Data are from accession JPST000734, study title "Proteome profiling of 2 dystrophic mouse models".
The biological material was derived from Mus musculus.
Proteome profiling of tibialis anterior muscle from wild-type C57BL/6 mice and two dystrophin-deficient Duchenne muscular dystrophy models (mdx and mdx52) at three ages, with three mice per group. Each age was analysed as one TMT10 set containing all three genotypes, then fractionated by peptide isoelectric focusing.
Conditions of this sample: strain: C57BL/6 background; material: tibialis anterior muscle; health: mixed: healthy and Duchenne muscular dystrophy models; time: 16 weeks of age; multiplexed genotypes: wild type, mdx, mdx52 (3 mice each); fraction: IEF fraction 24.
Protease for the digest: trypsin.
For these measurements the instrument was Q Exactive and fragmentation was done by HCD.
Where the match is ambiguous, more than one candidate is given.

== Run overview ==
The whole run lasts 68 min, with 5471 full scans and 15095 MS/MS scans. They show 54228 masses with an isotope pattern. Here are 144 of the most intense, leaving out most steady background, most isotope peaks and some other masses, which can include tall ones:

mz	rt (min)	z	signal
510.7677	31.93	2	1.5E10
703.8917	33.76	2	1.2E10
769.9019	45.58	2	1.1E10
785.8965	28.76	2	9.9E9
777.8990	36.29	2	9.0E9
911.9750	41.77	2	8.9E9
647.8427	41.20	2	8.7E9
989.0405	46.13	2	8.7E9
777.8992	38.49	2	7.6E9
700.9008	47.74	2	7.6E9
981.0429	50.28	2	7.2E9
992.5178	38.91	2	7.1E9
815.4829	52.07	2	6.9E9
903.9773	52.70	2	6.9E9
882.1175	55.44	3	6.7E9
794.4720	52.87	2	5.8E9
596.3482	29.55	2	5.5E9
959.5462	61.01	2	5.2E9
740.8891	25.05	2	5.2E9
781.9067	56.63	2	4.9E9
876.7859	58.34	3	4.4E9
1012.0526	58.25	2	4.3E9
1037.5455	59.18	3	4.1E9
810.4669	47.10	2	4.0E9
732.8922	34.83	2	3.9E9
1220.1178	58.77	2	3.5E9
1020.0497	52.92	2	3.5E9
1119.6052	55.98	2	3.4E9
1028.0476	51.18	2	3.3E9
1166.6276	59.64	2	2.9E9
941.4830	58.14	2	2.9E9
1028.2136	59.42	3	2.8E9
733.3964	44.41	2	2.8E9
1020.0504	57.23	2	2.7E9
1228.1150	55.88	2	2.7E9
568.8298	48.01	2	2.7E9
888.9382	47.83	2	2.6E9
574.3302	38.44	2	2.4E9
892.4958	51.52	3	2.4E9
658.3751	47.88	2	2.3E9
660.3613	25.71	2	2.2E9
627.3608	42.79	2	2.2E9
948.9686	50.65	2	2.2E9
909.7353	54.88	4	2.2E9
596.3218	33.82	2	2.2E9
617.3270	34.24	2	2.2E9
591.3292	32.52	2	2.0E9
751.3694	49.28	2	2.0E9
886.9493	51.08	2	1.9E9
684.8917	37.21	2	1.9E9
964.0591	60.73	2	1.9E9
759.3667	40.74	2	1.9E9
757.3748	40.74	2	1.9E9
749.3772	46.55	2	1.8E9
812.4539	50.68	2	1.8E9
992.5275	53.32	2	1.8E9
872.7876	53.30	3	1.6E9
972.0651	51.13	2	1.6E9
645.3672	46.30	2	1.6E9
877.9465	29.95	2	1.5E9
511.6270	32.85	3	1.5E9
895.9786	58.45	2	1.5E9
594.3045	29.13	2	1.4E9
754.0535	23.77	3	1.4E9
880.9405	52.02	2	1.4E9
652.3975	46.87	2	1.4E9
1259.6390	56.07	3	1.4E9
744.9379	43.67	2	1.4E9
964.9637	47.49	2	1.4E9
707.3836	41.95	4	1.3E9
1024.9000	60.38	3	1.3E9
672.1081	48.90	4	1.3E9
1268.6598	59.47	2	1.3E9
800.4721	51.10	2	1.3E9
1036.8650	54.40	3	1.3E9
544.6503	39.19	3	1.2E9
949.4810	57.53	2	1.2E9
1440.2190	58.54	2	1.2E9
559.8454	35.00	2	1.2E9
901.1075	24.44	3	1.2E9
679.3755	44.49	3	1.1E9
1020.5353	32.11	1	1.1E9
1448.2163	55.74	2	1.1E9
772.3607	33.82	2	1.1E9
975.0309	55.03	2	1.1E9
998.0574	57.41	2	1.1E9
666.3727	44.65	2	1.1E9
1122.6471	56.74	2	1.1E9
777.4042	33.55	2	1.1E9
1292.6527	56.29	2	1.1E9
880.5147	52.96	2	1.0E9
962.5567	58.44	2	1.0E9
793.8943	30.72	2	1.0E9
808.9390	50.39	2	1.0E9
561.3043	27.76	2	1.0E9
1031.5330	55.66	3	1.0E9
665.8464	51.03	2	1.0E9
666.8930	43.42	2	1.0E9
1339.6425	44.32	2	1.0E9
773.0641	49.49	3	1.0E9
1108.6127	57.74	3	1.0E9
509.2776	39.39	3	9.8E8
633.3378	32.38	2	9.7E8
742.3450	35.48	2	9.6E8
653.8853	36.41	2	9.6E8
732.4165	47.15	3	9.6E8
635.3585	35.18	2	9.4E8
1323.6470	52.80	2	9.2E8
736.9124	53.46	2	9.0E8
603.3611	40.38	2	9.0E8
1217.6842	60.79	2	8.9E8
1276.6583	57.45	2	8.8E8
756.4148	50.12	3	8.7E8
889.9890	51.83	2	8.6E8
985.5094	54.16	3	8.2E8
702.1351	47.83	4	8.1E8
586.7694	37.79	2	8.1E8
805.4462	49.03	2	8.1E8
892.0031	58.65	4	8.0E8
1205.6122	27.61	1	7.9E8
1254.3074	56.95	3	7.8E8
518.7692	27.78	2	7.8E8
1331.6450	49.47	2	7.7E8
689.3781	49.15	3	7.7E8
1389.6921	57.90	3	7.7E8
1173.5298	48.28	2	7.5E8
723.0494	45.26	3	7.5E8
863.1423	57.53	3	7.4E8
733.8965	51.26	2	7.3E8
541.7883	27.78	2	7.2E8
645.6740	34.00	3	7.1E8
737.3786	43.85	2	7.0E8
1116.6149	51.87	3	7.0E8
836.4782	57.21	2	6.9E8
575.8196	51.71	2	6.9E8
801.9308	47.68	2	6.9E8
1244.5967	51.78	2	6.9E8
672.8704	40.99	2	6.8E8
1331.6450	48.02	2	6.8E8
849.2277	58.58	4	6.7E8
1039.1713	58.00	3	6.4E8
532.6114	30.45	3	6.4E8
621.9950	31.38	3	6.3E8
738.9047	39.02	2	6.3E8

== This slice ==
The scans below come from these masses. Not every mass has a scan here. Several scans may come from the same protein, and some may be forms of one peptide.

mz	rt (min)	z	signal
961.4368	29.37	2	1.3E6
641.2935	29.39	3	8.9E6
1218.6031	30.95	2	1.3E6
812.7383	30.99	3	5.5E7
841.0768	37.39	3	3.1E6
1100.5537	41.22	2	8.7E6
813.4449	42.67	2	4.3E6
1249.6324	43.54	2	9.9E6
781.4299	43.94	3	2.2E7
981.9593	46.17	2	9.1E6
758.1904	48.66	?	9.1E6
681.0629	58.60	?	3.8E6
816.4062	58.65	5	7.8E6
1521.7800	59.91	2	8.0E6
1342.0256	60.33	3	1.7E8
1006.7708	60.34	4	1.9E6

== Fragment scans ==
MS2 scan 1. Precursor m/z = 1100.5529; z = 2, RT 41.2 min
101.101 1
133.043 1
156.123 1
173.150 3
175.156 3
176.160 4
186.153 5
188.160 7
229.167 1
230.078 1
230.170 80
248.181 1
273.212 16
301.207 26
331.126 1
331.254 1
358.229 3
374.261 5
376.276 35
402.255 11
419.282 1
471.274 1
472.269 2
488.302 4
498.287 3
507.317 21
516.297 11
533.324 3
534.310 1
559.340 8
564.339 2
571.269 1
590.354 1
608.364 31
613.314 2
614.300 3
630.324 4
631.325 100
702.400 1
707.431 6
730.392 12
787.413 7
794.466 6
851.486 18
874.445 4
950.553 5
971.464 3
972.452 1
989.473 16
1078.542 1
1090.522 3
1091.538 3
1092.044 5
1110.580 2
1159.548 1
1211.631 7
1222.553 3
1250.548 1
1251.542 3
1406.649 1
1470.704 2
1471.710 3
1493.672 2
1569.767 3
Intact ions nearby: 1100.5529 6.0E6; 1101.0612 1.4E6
Best hit: [TMT6plex]-ATNDVGSDTC[Carbamidomethyl]VGSVTMK[TMT6plex]
Assignment confidence: secure, 99%
Lower-ranked matches: none
Assignments: 376.276 y1; 507.317 y2; 608.364 y3; 707.431 y4; 794.466 y5; 851.486 y6; 950.553 y7; 1110.580 y8; 1211.631 y9; 1470.704 y12; 1569.767 y13; 301.207 b1; 402.255 b2; 516.297 b3; 631.325 b4; 730.392 b5; 787.413 b6; 874.445 b7; 989.473 b8; 1090.522 b9; 1250.548 b10; 1406.649 b12; 1493.672 b13; 590.354 y3-H2O; 498.287 b3-H2O; 613.314 b4-H2O; 614.300 b4-NH3; 971.464 b8-H2O; 972.452 b8-NH3; 273.212 a1; 374.261 a2; 488.302 a3; 702.400 a5; 1222.553 a10; 1091.538 precursor-H2O²⁺; 1092.044 precursor-NH3²⁺; 230.078 internal-ND; 331.126 internal-TND; 133.043 Imm-C(cam); 230.170 intact tag; 1471.710 y12 isotope

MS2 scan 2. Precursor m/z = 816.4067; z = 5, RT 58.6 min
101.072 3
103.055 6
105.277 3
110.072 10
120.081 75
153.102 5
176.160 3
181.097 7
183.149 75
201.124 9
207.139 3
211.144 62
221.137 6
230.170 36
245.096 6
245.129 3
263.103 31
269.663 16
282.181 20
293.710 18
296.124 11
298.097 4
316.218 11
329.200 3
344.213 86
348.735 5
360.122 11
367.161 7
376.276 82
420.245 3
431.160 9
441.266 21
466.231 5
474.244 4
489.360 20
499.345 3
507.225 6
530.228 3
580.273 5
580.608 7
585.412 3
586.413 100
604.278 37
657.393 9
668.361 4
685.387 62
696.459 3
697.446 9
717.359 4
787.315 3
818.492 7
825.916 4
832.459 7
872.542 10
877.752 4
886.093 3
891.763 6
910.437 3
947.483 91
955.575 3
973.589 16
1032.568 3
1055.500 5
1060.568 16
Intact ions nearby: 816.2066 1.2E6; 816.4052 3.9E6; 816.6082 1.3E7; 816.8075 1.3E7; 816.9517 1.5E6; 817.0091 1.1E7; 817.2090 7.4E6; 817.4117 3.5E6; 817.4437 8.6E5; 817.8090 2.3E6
Best hit: [TMT6plex]-NPPFFDIPLAPM[Oxidation]DAVVGESADLEC[Carbamidomethyl]HVTGTQPIK[TMT6plex] + a calcium ion in place of two protons (+37.947 Da) (site open)
Assignment confidence: outside chance, 30%
Lower-ranked matches: none
Assignments: 376.276 y1; 489.360 y2; 586.413 y3; 293.710 y3²⁺; 872.542 y6; 973.589 y7; 344.213 b1; 441.266 b2; 685.387 b4; 832.459 b5; 947.483 b6; 1060.568 b7; 696.459 y4-H2O; 697.446 y4-NH3; 955.575 y7-H2O; 668.361 b4-NH3; 316.218 a1; 657.393 a4; 1032.568 a7; 183.149 internal-IP-CO; 201.124 internal-VT; 211.144 internal-IP; 245.096 internal-PM[Oxidation]; 245.129 internal-PF; 263.103 internal-FD; 282.181 internal-PLA; 298.097 internal-C[Carbamidomethyl]H; 360.122 internal-PM[Oxidation]D; 431.160 internal-APM[Oxidation]D; 507.225 internal-PFFD; 530.228 internal-PM[Oxidation]DAV; 604.278 internal-PPFFD; 717.359 internal-PPFFDI; 101.072 Imm-Q; 110.072 Imm-H; 120.081 Imm-F; 230.170 intact tag

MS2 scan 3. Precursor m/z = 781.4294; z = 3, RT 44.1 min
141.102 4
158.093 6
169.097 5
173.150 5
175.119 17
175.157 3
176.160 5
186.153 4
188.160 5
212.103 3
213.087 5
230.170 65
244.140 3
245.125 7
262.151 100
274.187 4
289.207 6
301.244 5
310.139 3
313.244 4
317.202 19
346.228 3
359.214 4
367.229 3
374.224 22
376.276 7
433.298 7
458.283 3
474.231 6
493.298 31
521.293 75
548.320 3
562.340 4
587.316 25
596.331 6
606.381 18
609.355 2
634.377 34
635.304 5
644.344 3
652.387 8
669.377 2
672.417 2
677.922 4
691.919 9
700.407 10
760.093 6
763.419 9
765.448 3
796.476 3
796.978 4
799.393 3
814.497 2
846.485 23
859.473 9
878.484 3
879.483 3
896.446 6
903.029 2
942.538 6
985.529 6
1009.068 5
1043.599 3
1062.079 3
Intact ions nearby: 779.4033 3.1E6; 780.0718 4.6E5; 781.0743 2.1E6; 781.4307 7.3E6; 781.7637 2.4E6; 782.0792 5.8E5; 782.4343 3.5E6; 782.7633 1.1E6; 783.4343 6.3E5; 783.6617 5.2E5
Best hit: [TMT6plex]-EIK[Succinyl]LEM[Oxidation]K[TMT6plex]PPDIPDSR
Assignment confidence: probable, 85%
Lower-ranked matches: none
Assignments: 175.119 y1; 262.151 y2; 474.231 y4; 587.316 y5; 799.393 y7; 896.446 y8; 359.214 b1; 700.407 b3; 942.538 b5; 878.484 b10²⁺; 158.093 y1-NH3; 244.140 y2-H2O; 245.125 y2-NH3; 672.417 a3; 760.093 precursor-CH4SO³⁺; 310.139 internal-PPD; 635.304 internal-PPDIPD; 230.170 intact tag

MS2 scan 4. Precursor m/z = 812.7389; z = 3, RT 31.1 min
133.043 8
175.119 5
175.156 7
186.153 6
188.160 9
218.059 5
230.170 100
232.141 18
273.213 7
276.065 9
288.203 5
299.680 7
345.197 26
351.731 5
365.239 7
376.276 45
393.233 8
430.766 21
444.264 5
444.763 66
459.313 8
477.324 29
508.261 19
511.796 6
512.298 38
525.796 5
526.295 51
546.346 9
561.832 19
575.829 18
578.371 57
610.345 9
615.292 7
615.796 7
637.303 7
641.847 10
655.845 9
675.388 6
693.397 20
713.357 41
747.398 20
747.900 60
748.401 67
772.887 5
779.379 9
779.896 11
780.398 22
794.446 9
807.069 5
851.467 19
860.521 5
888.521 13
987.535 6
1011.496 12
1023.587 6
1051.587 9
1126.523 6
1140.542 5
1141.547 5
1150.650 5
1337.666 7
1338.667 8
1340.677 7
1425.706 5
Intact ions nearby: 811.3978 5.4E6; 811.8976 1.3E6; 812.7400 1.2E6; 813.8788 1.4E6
Best hit: [TMT6plex]-DK[TMT6plex]GEYVC[Carbamidomethyl]DC[Carbamidomethyl]GTDTTK[TMT6plex]
Assignment confidence: secure, 99%
Lower-ranked matches: none
Assignments: 376.276 y1; 477.324 y2; 578.371 y3; 693.397 y4; 794.446 y5; 851.467 y6; 1011.496 y7; 1126.523 y8; 345.197 b1; 351.731 b2²⁺; 888.521 b4; 444.763 b4²⁺; 1051.587 b5; 526.295 b5²⁺; 1150.650 b6; 575.829 b6²⁺; 655.845 b7²⁺; 1425.706 b8; 713.357 b8²⁺; 459.313 y2-H2O; 675.388 y4-H2O; 860.521 a4; 1023.587 a5; 807.069 precursor-NH3³⁺; 218.059 internal-C[Carbamidomethyl]G; 276.065 internal-C[Carbamidomethyl]D; 133.043 Imm-C(cam); 230.170 intact tag

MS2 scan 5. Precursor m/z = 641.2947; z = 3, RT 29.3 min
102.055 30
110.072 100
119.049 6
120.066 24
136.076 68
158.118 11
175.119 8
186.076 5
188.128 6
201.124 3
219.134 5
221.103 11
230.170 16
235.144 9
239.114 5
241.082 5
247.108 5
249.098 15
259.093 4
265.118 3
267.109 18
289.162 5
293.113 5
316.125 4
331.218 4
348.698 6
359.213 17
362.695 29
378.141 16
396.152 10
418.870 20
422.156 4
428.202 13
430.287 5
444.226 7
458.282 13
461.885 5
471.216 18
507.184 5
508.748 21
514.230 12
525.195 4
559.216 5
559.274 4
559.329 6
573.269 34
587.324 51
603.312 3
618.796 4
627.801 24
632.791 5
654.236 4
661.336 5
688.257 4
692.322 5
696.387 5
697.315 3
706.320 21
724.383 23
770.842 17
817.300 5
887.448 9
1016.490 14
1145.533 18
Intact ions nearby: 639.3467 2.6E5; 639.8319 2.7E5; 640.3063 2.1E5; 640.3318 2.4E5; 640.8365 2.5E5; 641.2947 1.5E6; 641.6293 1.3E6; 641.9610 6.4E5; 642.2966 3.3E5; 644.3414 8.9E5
Best hit: [TMT6plex]-EVEHYEEHEEYVT
Assignment confidence: secure, 99%
Lower-ranked matches: none
Assignments: 120.066 y1; 219.134 y2; 359.213 b1; 458.282 b2; 587.324 b3; 724.383 b4; 362.695 b4²⁺; 887.448 b5; 444.226 b5²⁺; 1016.490 b6; 508.748 b6²⁺; 1145.533 b7; 573.269 b7²⁺; 706.320 b9²⁺; 770.842 b10²⁺; 102.055 y1-H2O; 201.124 y2-H2O; 632.791 b8-H2O²⁺; 697.315 b9-H2O²⁺; 331.218 a1; 430.287 a2; 559.329 a3; 696.387 a4; 239.114 internal-EH-CO; 241.082 internal-EE-H2O; 249.098 internal-EH-H2O; 259.093 internal-EE; 265.118 internal-YE-CO; 267.109 internal-EH; 293.113 internal-YE; 378.141 internal-EEH-H2O; 396.152 internal-EEH; 422.156 internal-YEE; 525.195 internal-EEHE; 559.216 internal-EHYE; 110.072 Imm-H; 136.076 Imm-Y; 230.170 intact tag

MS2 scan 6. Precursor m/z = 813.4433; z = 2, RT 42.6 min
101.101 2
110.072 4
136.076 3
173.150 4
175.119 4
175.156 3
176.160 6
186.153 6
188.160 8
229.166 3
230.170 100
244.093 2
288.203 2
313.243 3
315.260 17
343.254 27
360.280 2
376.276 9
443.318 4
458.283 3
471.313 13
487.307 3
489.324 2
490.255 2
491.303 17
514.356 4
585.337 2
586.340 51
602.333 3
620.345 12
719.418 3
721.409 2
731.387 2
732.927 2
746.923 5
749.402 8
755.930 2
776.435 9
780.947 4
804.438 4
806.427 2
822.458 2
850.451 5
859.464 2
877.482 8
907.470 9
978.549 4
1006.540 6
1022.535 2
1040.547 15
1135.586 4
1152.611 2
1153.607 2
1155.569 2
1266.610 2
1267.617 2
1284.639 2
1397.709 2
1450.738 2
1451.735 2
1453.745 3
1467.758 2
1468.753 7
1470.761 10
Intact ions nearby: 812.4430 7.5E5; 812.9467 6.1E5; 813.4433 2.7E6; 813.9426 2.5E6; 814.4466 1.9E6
Best hit: [TMT6plex]-LQDYTGVEK[TMT6plex]D
Assignment confidence: secure, 99%
Lower-ranked matches: none
Assignments: 491.303 y2; 620.345 y3; 719.418 y4; 776.435 y5; 877.482 y6; 1040.547 y7; 1155.569 y8; 343.254 b1; 471.313 b2; 586.340 b3; 749.402 b4; 850.451 b5; 907.470 b6; 1006.540 b7; 1135.586 b8; 746.923 b9²⁺; 602.333 y3-H2O; 1022.535 y7-H2O; 1266.610 y9-NH3; 731.387 b4-H2O; 315.260 a1; 443.318 a2; 721.409 a4; 822.458 a5; 978.549 a7; 804.438 precursor-H2O²⁺; 244.093 internal-QD; 487.307 internal-EK[TMT6plex]; 136.076 Imm-Y; 230.170 intact tag; 1267.617 y9-NH3 isotope

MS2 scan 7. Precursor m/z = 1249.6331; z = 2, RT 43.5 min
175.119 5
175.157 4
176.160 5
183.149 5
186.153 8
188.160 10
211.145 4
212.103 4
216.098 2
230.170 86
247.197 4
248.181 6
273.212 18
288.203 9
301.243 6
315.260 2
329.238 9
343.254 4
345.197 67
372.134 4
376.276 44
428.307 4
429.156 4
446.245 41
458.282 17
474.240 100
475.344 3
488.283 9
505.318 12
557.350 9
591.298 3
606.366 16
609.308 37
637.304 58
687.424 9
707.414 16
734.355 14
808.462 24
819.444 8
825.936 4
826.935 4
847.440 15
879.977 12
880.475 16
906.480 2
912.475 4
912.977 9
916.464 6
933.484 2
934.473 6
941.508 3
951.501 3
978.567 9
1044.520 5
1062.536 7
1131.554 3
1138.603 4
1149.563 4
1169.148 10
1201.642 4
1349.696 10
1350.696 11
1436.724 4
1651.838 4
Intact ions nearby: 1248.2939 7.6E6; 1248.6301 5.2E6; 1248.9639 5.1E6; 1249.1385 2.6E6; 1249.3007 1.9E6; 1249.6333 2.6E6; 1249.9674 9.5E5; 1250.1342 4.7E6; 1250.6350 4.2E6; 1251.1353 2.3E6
Best hit: [TMT6plex]-N[Deamidated]EYPLSQSPNC[Carbamidomethyl]GITTTEK[TMT6plex]
Assignment confidence: secure, 99%
Lower-ranked matches: none
Assignments: 376.276 y1; 505.318 y2; 606.366 y3; 707.414 y4; 808.462 y5; 978.567 y7; 1138.603 y8; 1349.696 y10; 1436.724 y11; 345.197 b1; 474.240 b2; 637.304 b3; 734.355 b4; 847.440 b5; 934.473 b6; 1062.536 b7; 1149.563 b8; 916.464 b6-H2O; 1044.520 b7-H2O; 1131.554 b8-H2O; 446.245 a2; 609.308 a3; 819.444 a5; 906.480 a6; 183.149 internal-PL-CO; 211.145 internal-PL; 212.103 internal-PN; 216.098 internal-SQ; 372.134 internal-PNC[Carbamidomethyl]; 429.156 internal-PNC[Carbamidomethyl]G; 230.170 intact tag; 1350.696 y10 isotope

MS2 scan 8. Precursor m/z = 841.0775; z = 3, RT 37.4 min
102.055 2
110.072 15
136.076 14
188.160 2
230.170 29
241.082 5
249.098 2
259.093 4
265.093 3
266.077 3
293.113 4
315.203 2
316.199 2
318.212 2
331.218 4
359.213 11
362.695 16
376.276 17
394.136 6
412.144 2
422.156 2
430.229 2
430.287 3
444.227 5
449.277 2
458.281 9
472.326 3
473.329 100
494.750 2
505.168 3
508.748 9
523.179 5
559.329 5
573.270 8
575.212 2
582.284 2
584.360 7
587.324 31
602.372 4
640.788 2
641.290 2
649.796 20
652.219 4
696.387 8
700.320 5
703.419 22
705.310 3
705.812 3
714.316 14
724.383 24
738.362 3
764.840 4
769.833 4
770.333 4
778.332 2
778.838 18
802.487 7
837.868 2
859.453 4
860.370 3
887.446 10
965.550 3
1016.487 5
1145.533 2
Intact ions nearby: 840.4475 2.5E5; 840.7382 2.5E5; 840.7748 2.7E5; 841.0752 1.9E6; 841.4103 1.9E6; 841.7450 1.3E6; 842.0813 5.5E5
Relative to scan 5, the neutral mass is about 599.35 Da heavier. Recurring here: scan 5's b4, b4²⁺, b5, b5²⁺, b6, b6²⁺, b7 and b7²⁺.
Best hit: [TMT6plex]-EVEHYEEH[Oxidation]EEYVTEPK[TMT6plex]
Assignment confidence: probable, 90%
Lower-ranked matches: none
Assignments: 376.276 y1; 473.329 y2; 602.372 y3; 703.419 y4; 802.487 y5; 965.550 y6; 359.213 b1; 458.281 b2; 587.324 b3; 724.383 b4; 362.695 b4²⁺; 887.446 b5; 444.227 b5²⁺; 1016.487 b6; 508.748 b6²⁺; 1145.533 b7; 573.270 b7²⁺; 649.796 b8²⁺; 714.316 b9²⁺; 778.838 b10²⁺; 860.370 b11²⁺; 584.360 y3-H2O; 640.788 b8-H2O²⁺; 705.310 b9-H2O²⁺; 769.833 b10-H2O²⁺; 331.218 a1; 430.287 a2; 559.329 a3; 696.387 a4; 859.453 a5; 241.082 internal-EE-H2O; 259.093 internal-EE; 293.113 internal-YE; 394.136 internal-EEH[Oxidation]-H2O; 412.144 internal-EEH[Oxidation]; 422.156 internal-YEE; 575.212 internal-YEEH[Oxidation]; 102.055 Imm-E; 110.072 Imm-H; 136.076 Imm-Y; 230.170 intact tag; 641.290 b8-H2O²⁺ isotope; 705.812 b9-H2O²⁺ isotope; 770.333 b10-H2O²⁺ isotope

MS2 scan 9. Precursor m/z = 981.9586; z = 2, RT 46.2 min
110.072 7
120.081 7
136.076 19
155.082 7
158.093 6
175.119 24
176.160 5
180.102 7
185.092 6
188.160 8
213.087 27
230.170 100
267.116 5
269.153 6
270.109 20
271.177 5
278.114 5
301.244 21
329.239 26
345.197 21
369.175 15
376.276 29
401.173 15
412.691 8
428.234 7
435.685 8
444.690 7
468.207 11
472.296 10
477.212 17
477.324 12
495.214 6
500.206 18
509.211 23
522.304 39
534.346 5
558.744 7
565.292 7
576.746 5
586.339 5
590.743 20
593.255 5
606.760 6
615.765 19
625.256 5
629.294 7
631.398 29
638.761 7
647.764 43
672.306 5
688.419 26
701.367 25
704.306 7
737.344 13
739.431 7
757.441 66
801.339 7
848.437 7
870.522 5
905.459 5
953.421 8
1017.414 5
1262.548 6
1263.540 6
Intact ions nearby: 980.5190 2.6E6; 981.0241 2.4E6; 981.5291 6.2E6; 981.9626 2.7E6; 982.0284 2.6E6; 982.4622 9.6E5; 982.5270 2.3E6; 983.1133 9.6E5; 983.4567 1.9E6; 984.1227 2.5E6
Best hit: [TMT6plex]-VE[Methyl]NDFGSSSC[Carbamidomethyl]DAYLR
Assignment confidence: probable, 90%
Lower-ranked matches: none
Assignments: 175.119 y1; 522.304 y4; 1262.548 y11; 329.239 b1; 472.296 b2; 586.339 b3; 701.367 b4; 848.437 b5; 905.459 b6; 158.093 y1-NH3; 271.177 y2-NH3; 953.421 y8-H2O; 477.212 y8-H2O²⁺; 301.244 a1; 120.081 Imm-F; 136.076 Imm-Y; 230.170 intact tag; 1263.540 y11 isotope

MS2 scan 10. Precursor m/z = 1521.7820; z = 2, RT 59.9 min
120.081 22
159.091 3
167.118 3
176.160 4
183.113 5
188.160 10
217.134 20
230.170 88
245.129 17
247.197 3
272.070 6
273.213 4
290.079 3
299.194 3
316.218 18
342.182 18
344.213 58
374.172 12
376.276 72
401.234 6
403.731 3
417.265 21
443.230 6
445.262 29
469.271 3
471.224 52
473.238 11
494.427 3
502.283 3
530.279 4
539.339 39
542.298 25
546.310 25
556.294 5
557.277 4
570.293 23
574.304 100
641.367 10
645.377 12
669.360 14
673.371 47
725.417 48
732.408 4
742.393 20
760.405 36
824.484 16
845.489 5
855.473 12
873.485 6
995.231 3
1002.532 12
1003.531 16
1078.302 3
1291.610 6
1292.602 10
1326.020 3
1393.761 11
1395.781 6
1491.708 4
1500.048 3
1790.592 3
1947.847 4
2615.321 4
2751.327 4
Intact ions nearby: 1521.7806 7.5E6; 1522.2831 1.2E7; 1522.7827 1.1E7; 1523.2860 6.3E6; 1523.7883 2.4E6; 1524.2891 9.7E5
Best hit: [TMT6plex]-NTEVSLEC[Carbamidomethyl]ELSGTPPFEVVWYK[TMT6plex]
Assignment confidence: secure, 99%
Lower-ranked matches: none
Assignments: 376.276 y1; 539.339 y2; 725.417 y3; 824.484 y4; 1393.761 y9; 344.213 b1; 445.262 b2; 574.304 b3; 673.371 b4; 760.405 b5; 873.485 b6; 1002.532 b7; 1291.610 b9; 1491.708 b11; 556.294 b3-H2O; 557.277 b3-NH3; 742.393 b5-H2O; 855.473 b6-H2O; 316.218 a1; 417.265 a2; 546.310 a3; 645.377 a4; 732.408 a5; 845.489 a6; 217.134 internal-PF-CO; 245.129 internal-PF; 272.070 internal-EC[Carbamidomethyl]-H2O; 290.079 internal-EC[Carbamidomethyl]; 342.182 internal-PPF; 374.172 internal-PFE; 443.230 internal-TPPF; 471.224 internal-PPFE; 473.238 internal-PFEV; 570.293 internal-PPFEV; 669.360 internal-PPFEVV; 120.081 Imm-F; 159.091 Imm-W; 230.170 intact tag

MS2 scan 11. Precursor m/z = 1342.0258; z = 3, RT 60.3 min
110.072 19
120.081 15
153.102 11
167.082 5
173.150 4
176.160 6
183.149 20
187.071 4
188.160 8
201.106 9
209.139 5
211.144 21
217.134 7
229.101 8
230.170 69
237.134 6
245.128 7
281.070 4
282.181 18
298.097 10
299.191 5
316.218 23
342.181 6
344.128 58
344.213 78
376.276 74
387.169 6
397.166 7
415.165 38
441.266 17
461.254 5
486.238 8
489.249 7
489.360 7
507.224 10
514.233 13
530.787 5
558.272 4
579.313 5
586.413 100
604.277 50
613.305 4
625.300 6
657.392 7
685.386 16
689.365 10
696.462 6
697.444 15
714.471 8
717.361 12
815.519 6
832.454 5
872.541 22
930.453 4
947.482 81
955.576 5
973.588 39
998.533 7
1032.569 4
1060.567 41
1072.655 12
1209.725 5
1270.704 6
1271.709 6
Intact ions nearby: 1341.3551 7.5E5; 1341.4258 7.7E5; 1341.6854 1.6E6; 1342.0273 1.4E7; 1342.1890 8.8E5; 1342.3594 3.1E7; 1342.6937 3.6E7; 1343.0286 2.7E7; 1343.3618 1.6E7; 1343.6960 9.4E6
Best hit: [TMT6plex]-NPPFFDIPLAPMDAVVGESADLEC[Carbamidomethyl]HVTGTQPIK[TMT6plex]
Assignment confidence: secure, 99%
Lower-ranked matches: none
Assignments: 376.276 y1; 489.360 y2; 586.413 y3; 714.471 y4; 815.519 y5; 872.541 y6; 973.588 y7; 1072.655 y8; 1209.725 y9; 344.213 b1; 441.266 b2; 685.386 b4; 832.454 b5; 947.482 b6; 1060.567 b7; 1270.704 b9; 696.462 y4-H2O; 697.444 y4-NH3; 955.576 y7-H2O; 930.453 b6-NH3; 316.218 a1; 657.392 a4; 1032.569 a7; 183.149 internal-IP-CO; 187.071 internal-DA; 201.106 internal-PM-CO; 209.139 internal-HV-CO; 211.144 internal-IP; 217.134 internal-PF-CO; 229.101 internal-PM; 237.134 internal-HV; 245.128 internal-PF; 282.181 internal-PLA; 298.097 internal-C[Carbamidomethyl]H; 342.181 internal-PPF; 344.128 internal-PMD; 397.166 internal-C[Carbamidomethyl]HV; 415.165 internal-APMD; 489.249 internal-PPFF; 507.224 internal-PFFD; 514.233 internal-PMDAV; 604.277 internal-PPFFD; 613.305 internal-PMDAVV; 625.300 internal-PLAPMD; 717.361 internal-PPFFDI; 110.072 Imm-H; 120.081 Imm-F; 230.170 intact tag; 1271.709 b9 isotope

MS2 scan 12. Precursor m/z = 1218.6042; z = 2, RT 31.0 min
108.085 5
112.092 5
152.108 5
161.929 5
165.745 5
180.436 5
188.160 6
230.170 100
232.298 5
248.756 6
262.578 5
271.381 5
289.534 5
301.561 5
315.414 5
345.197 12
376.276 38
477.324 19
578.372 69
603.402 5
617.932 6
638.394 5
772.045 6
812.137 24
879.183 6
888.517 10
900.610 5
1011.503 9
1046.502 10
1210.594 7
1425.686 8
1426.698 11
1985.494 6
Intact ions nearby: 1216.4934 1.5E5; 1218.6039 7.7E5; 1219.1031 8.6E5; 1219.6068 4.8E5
Same neutral mass as scan 4, in a different charge state and at about the same time. Recurring here: that scan's b1, b4, y1, y2, y3 and y7.
Best hit: [TMT6plex]-DK[TMT6plex]GEYVC[Carbamidomethyl]DC[Carbamidomethyl]GTDTTK[TMT6plex]
Assignment confidence: probable, 90%
Lower-ranked matches: none
Assignments: 376.276 y1; 477.324 y2; 578.372 y3; 1011.503 y7; 1046.502 y14²⁺; 345.197 b1; 888.517 b4; 230.170 intact tag

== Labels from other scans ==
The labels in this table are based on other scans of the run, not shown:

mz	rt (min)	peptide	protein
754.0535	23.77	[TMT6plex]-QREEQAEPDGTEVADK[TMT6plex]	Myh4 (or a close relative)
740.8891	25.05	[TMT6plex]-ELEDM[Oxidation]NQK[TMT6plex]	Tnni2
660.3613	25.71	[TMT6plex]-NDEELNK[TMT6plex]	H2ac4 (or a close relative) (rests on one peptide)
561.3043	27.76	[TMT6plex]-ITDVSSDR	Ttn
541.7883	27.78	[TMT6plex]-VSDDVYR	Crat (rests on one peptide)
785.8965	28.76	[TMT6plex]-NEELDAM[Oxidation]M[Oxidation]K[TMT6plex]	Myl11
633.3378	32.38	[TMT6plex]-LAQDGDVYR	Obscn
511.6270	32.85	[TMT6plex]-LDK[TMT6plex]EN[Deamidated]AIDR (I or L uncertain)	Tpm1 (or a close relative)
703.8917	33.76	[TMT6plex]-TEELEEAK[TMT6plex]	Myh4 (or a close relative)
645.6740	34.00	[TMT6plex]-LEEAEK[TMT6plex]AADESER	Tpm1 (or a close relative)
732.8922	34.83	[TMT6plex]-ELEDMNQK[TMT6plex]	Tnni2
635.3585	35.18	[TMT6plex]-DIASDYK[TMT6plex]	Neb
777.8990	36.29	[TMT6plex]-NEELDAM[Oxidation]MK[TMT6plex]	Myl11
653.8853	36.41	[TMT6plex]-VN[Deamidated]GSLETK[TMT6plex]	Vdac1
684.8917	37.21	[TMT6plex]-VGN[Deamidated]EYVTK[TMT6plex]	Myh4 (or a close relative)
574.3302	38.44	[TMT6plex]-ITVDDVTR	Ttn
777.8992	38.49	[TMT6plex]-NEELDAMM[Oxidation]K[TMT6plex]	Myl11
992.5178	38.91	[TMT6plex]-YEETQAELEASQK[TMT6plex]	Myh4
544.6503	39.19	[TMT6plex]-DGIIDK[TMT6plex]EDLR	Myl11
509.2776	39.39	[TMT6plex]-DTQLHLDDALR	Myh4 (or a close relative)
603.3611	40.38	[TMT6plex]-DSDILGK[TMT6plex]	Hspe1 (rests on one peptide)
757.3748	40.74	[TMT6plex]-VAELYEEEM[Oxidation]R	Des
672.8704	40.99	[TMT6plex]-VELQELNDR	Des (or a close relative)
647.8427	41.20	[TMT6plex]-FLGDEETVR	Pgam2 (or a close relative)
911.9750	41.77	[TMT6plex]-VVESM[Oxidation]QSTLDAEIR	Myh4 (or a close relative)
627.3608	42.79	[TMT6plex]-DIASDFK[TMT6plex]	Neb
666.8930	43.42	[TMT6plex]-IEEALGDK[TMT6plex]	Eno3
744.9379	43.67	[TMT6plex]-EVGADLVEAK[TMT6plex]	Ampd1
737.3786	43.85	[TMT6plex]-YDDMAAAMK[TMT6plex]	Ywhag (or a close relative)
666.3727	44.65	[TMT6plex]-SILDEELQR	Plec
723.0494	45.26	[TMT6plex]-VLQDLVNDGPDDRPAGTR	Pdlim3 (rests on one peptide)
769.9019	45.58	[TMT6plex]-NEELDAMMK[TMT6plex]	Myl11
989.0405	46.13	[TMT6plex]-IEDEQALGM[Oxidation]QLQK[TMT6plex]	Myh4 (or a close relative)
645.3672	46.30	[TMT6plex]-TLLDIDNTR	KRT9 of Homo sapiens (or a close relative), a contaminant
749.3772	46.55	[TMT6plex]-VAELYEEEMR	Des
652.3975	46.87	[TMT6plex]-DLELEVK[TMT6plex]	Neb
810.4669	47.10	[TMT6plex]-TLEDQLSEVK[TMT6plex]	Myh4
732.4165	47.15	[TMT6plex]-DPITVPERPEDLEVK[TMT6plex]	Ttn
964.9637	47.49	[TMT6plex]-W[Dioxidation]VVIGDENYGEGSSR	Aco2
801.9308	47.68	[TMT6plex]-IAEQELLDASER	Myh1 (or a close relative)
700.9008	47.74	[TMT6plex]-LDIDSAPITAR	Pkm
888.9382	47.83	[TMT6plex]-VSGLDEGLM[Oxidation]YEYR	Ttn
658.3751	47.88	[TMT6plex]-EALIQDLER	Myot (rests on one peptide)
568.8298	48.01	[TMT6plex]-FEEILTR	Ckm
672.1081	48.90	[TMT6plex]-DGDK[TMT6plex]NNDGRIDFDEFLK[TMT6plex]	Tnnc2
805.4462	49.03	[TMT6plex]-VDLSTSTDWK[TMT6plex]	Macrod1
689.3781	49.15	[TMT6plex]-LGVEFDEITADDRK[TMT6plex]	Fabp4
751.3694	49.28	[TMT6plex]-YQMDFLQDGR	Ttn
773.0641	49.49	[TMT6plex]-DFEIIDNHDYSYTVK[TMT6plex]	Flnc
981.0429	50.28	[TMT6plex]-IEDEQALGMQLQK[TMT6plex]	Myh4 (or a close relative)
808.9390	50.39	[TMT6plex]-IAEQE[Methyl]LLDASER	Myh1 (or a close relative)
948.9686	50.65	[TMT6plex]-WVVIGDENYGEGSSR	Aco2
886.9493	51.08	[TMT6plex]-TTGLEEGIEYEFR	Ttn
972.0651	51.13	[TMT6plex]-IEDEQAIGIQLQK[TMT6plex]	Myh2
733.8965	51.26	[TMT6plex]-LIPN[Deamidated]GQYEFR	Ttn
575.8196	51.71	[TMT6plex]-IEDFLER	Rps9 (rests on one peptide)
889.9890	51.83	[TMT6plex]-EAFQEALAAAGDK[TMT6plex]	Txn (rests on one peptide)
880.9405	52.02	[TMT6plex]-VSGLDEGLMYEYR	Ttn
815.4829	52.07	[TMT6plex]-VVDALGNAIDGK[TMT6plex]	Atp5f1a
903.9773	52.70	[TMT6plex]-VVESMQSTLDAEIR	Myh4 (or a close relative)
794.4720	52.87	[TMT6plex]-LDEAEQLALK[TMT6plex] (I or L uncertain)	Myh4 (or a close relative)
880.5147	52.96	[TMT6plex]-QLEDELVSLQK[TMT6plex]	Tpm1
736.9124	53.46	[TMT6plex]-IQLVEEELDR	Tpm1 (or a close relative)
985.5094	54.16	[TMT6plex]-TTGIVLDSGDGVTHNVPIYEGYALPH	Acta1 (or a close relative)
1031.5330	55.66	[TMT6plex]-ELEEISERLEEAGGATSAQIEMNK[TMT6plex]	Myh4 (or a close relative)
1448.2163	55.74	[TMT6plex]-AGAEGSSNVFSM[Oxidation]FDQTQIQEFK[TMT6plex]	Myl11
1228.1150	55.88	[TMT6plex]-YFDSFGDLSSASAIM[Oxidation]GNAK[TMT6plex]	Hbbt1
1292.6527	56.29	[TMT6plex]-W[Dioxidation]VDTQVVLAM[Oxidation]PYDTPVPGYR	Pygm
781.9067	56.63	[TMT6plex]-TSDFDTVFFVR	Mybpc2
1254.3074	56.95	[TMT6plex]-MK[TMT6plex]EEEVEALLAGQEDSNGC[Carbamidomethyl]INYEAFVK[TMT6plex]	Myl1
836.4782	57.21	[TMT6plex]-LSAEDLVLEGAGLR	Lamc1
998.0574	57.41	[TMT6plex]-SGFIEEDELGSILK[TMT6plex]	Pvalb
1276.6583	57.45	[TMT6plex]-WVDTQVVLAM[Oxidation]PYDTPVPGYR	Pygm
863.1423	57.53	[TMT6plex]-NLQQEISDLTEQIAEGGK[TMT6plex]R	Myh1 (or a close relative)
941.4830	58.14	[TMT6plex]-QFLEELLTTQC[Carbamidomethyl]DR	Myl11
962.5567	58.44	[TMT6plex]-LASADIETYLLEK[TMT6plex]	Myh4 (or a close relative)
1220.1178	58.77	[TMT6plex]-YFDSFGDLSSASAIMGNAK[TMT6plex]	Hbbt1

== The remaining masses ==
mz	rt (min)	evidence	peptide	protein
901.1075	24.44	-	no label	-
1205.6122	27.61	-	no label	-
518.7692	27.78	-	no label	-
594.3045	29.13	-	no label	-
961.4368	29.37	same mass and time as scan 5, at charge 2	[TMT6plex]-EVEHYEEHEEYVT	Ttn
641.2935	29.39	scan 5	[TMT6plex]-EVEHYEEHEEYVT	Ttn
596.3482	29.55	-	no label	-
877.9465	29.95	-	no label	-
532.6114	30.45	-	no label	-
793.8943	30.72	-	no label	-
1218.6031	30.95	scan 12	[TMT6plex]-DK[TMT6plex]GEYVC[Carbamidomethyl]DC[Carbamidomethyl]GTDTTK[TMT6plex]	Ttn
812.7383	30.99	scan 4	[TMT6plex]-DK[TMT6plex]GEYVC[Carbamidomethyl]DC[Carbamidomethyl]GTDTTK[TMT6plex]	Ttn
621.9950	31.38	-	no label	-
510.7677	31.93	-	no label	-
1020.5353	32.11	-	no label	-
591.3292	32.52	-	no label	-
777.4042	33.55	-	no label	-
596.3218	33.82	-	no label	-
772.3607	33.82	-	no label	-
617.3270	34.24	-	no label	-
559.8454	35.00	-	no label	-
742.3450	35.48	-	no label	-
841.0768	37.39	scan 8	[TMT6plex]-EVEHYEEH[Oxidation]EEYVTEPK[TMT6plex]	Ttn
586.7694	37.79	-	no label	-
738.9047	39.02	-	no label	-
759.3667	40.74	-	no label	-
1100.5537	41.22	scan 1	[TMT6plex]-ATNDVGSDTC[Carbamidomethyl]VGSVTMK[TMT6plex]	Ttn
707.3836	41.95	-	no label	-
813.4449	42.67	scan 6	[TMT6plex]-LQDYTGVEK[TMT6plex]D	Ttn
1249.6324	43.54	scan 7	[TMT6plex]-N[Deamidated]EYPLSQSPNC[Carbamidomethyl]GITTTEK[TMT6plex]	Ttn
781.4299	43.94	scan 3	[TMT6plex]-EIK[Succinyl]LEM[Oxidation]K[TMT6plex]PPDIPDSR	Ttn
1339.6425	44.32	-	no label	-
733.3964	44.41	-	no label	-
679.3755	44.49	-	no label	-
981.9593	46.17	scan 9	[TMT6plex]-VE[Methyl]NDFGSSSC[Carbamidomethyl]DAYLR	Ttn
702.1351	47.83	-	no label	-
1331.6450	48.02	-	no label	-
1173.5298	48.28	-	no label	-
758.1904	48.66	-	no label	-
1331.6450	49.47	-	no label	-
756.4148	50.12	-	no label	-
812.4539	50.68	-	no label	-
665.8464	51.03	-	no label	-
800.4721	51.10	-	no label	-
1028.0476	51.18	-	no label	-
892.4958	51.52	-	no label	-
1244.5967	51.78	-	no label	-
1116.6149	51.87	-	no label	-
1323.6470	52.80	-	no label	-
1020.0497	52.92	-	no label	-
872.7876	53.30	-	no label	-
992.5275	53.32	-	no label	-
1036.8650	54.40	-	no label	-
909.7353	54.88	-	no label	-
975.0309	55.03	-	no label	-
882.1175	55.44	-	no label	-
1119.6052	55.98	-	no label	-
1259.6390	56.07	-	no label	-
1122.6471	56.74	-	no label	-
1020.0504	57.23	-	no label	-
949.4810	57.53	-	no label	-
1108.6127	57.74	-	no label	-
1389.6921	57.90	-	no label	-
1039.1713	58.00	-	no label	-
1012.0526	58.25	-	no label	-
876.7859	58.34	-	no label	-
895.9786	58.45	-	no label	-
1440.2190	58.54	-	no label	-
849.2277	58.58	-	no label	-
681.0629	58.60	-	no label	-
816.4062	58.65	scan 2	[TMT6plex]-NPPFFDIPLAPM[Oxidation]DAVVGESADLEC[Carbamidomethyl]HVTGTQPIK[TMT6plex] + a calcium ion in place of two protons (+37.947 Da) (site open) (only a guess)	Ttn, if the peptide is right
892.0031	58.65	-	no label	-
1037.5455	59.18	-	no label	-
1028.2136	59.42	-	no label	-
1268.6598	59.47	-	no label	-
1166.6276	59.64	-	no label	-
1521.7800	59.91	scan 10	[TMT6plex]-NTEVSLEC[Carbamidomethyl]ELSGTPPFEVVWYK[TMT6plex]	Ttn
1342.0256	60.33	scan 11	[TMT6plex]-NPPFFDIPLAPMDAVVGESADLEC[Carbamidomethyl]HVTGTQPIK[TMT6plex]	Ttn
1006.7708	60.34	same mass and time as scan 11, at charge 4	[TMT6plex]-NPPFFDIPLAPMDAVVGESADLEC[Carbamidomethyl]HVTGTQPIK[TMT6plex]	Ttn
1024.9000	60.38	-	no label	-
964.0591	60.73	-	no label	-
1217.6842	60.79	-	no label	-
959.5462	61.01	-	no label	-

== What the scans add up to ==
- Scans 1, 3, 4, 5, 6, 7, 8, 9, 10, 11 and 12: 10 peptides of Titin (Ttn, A2ASS6). These scans cover residues 6103-6117, 6419-6440, 7851-7868, 8361-8377, 9039-9071, 9815-9829, 10649-10664, 13516-13530 and 13813-13822 of its 35213 residues. Scan 2 may belong here too.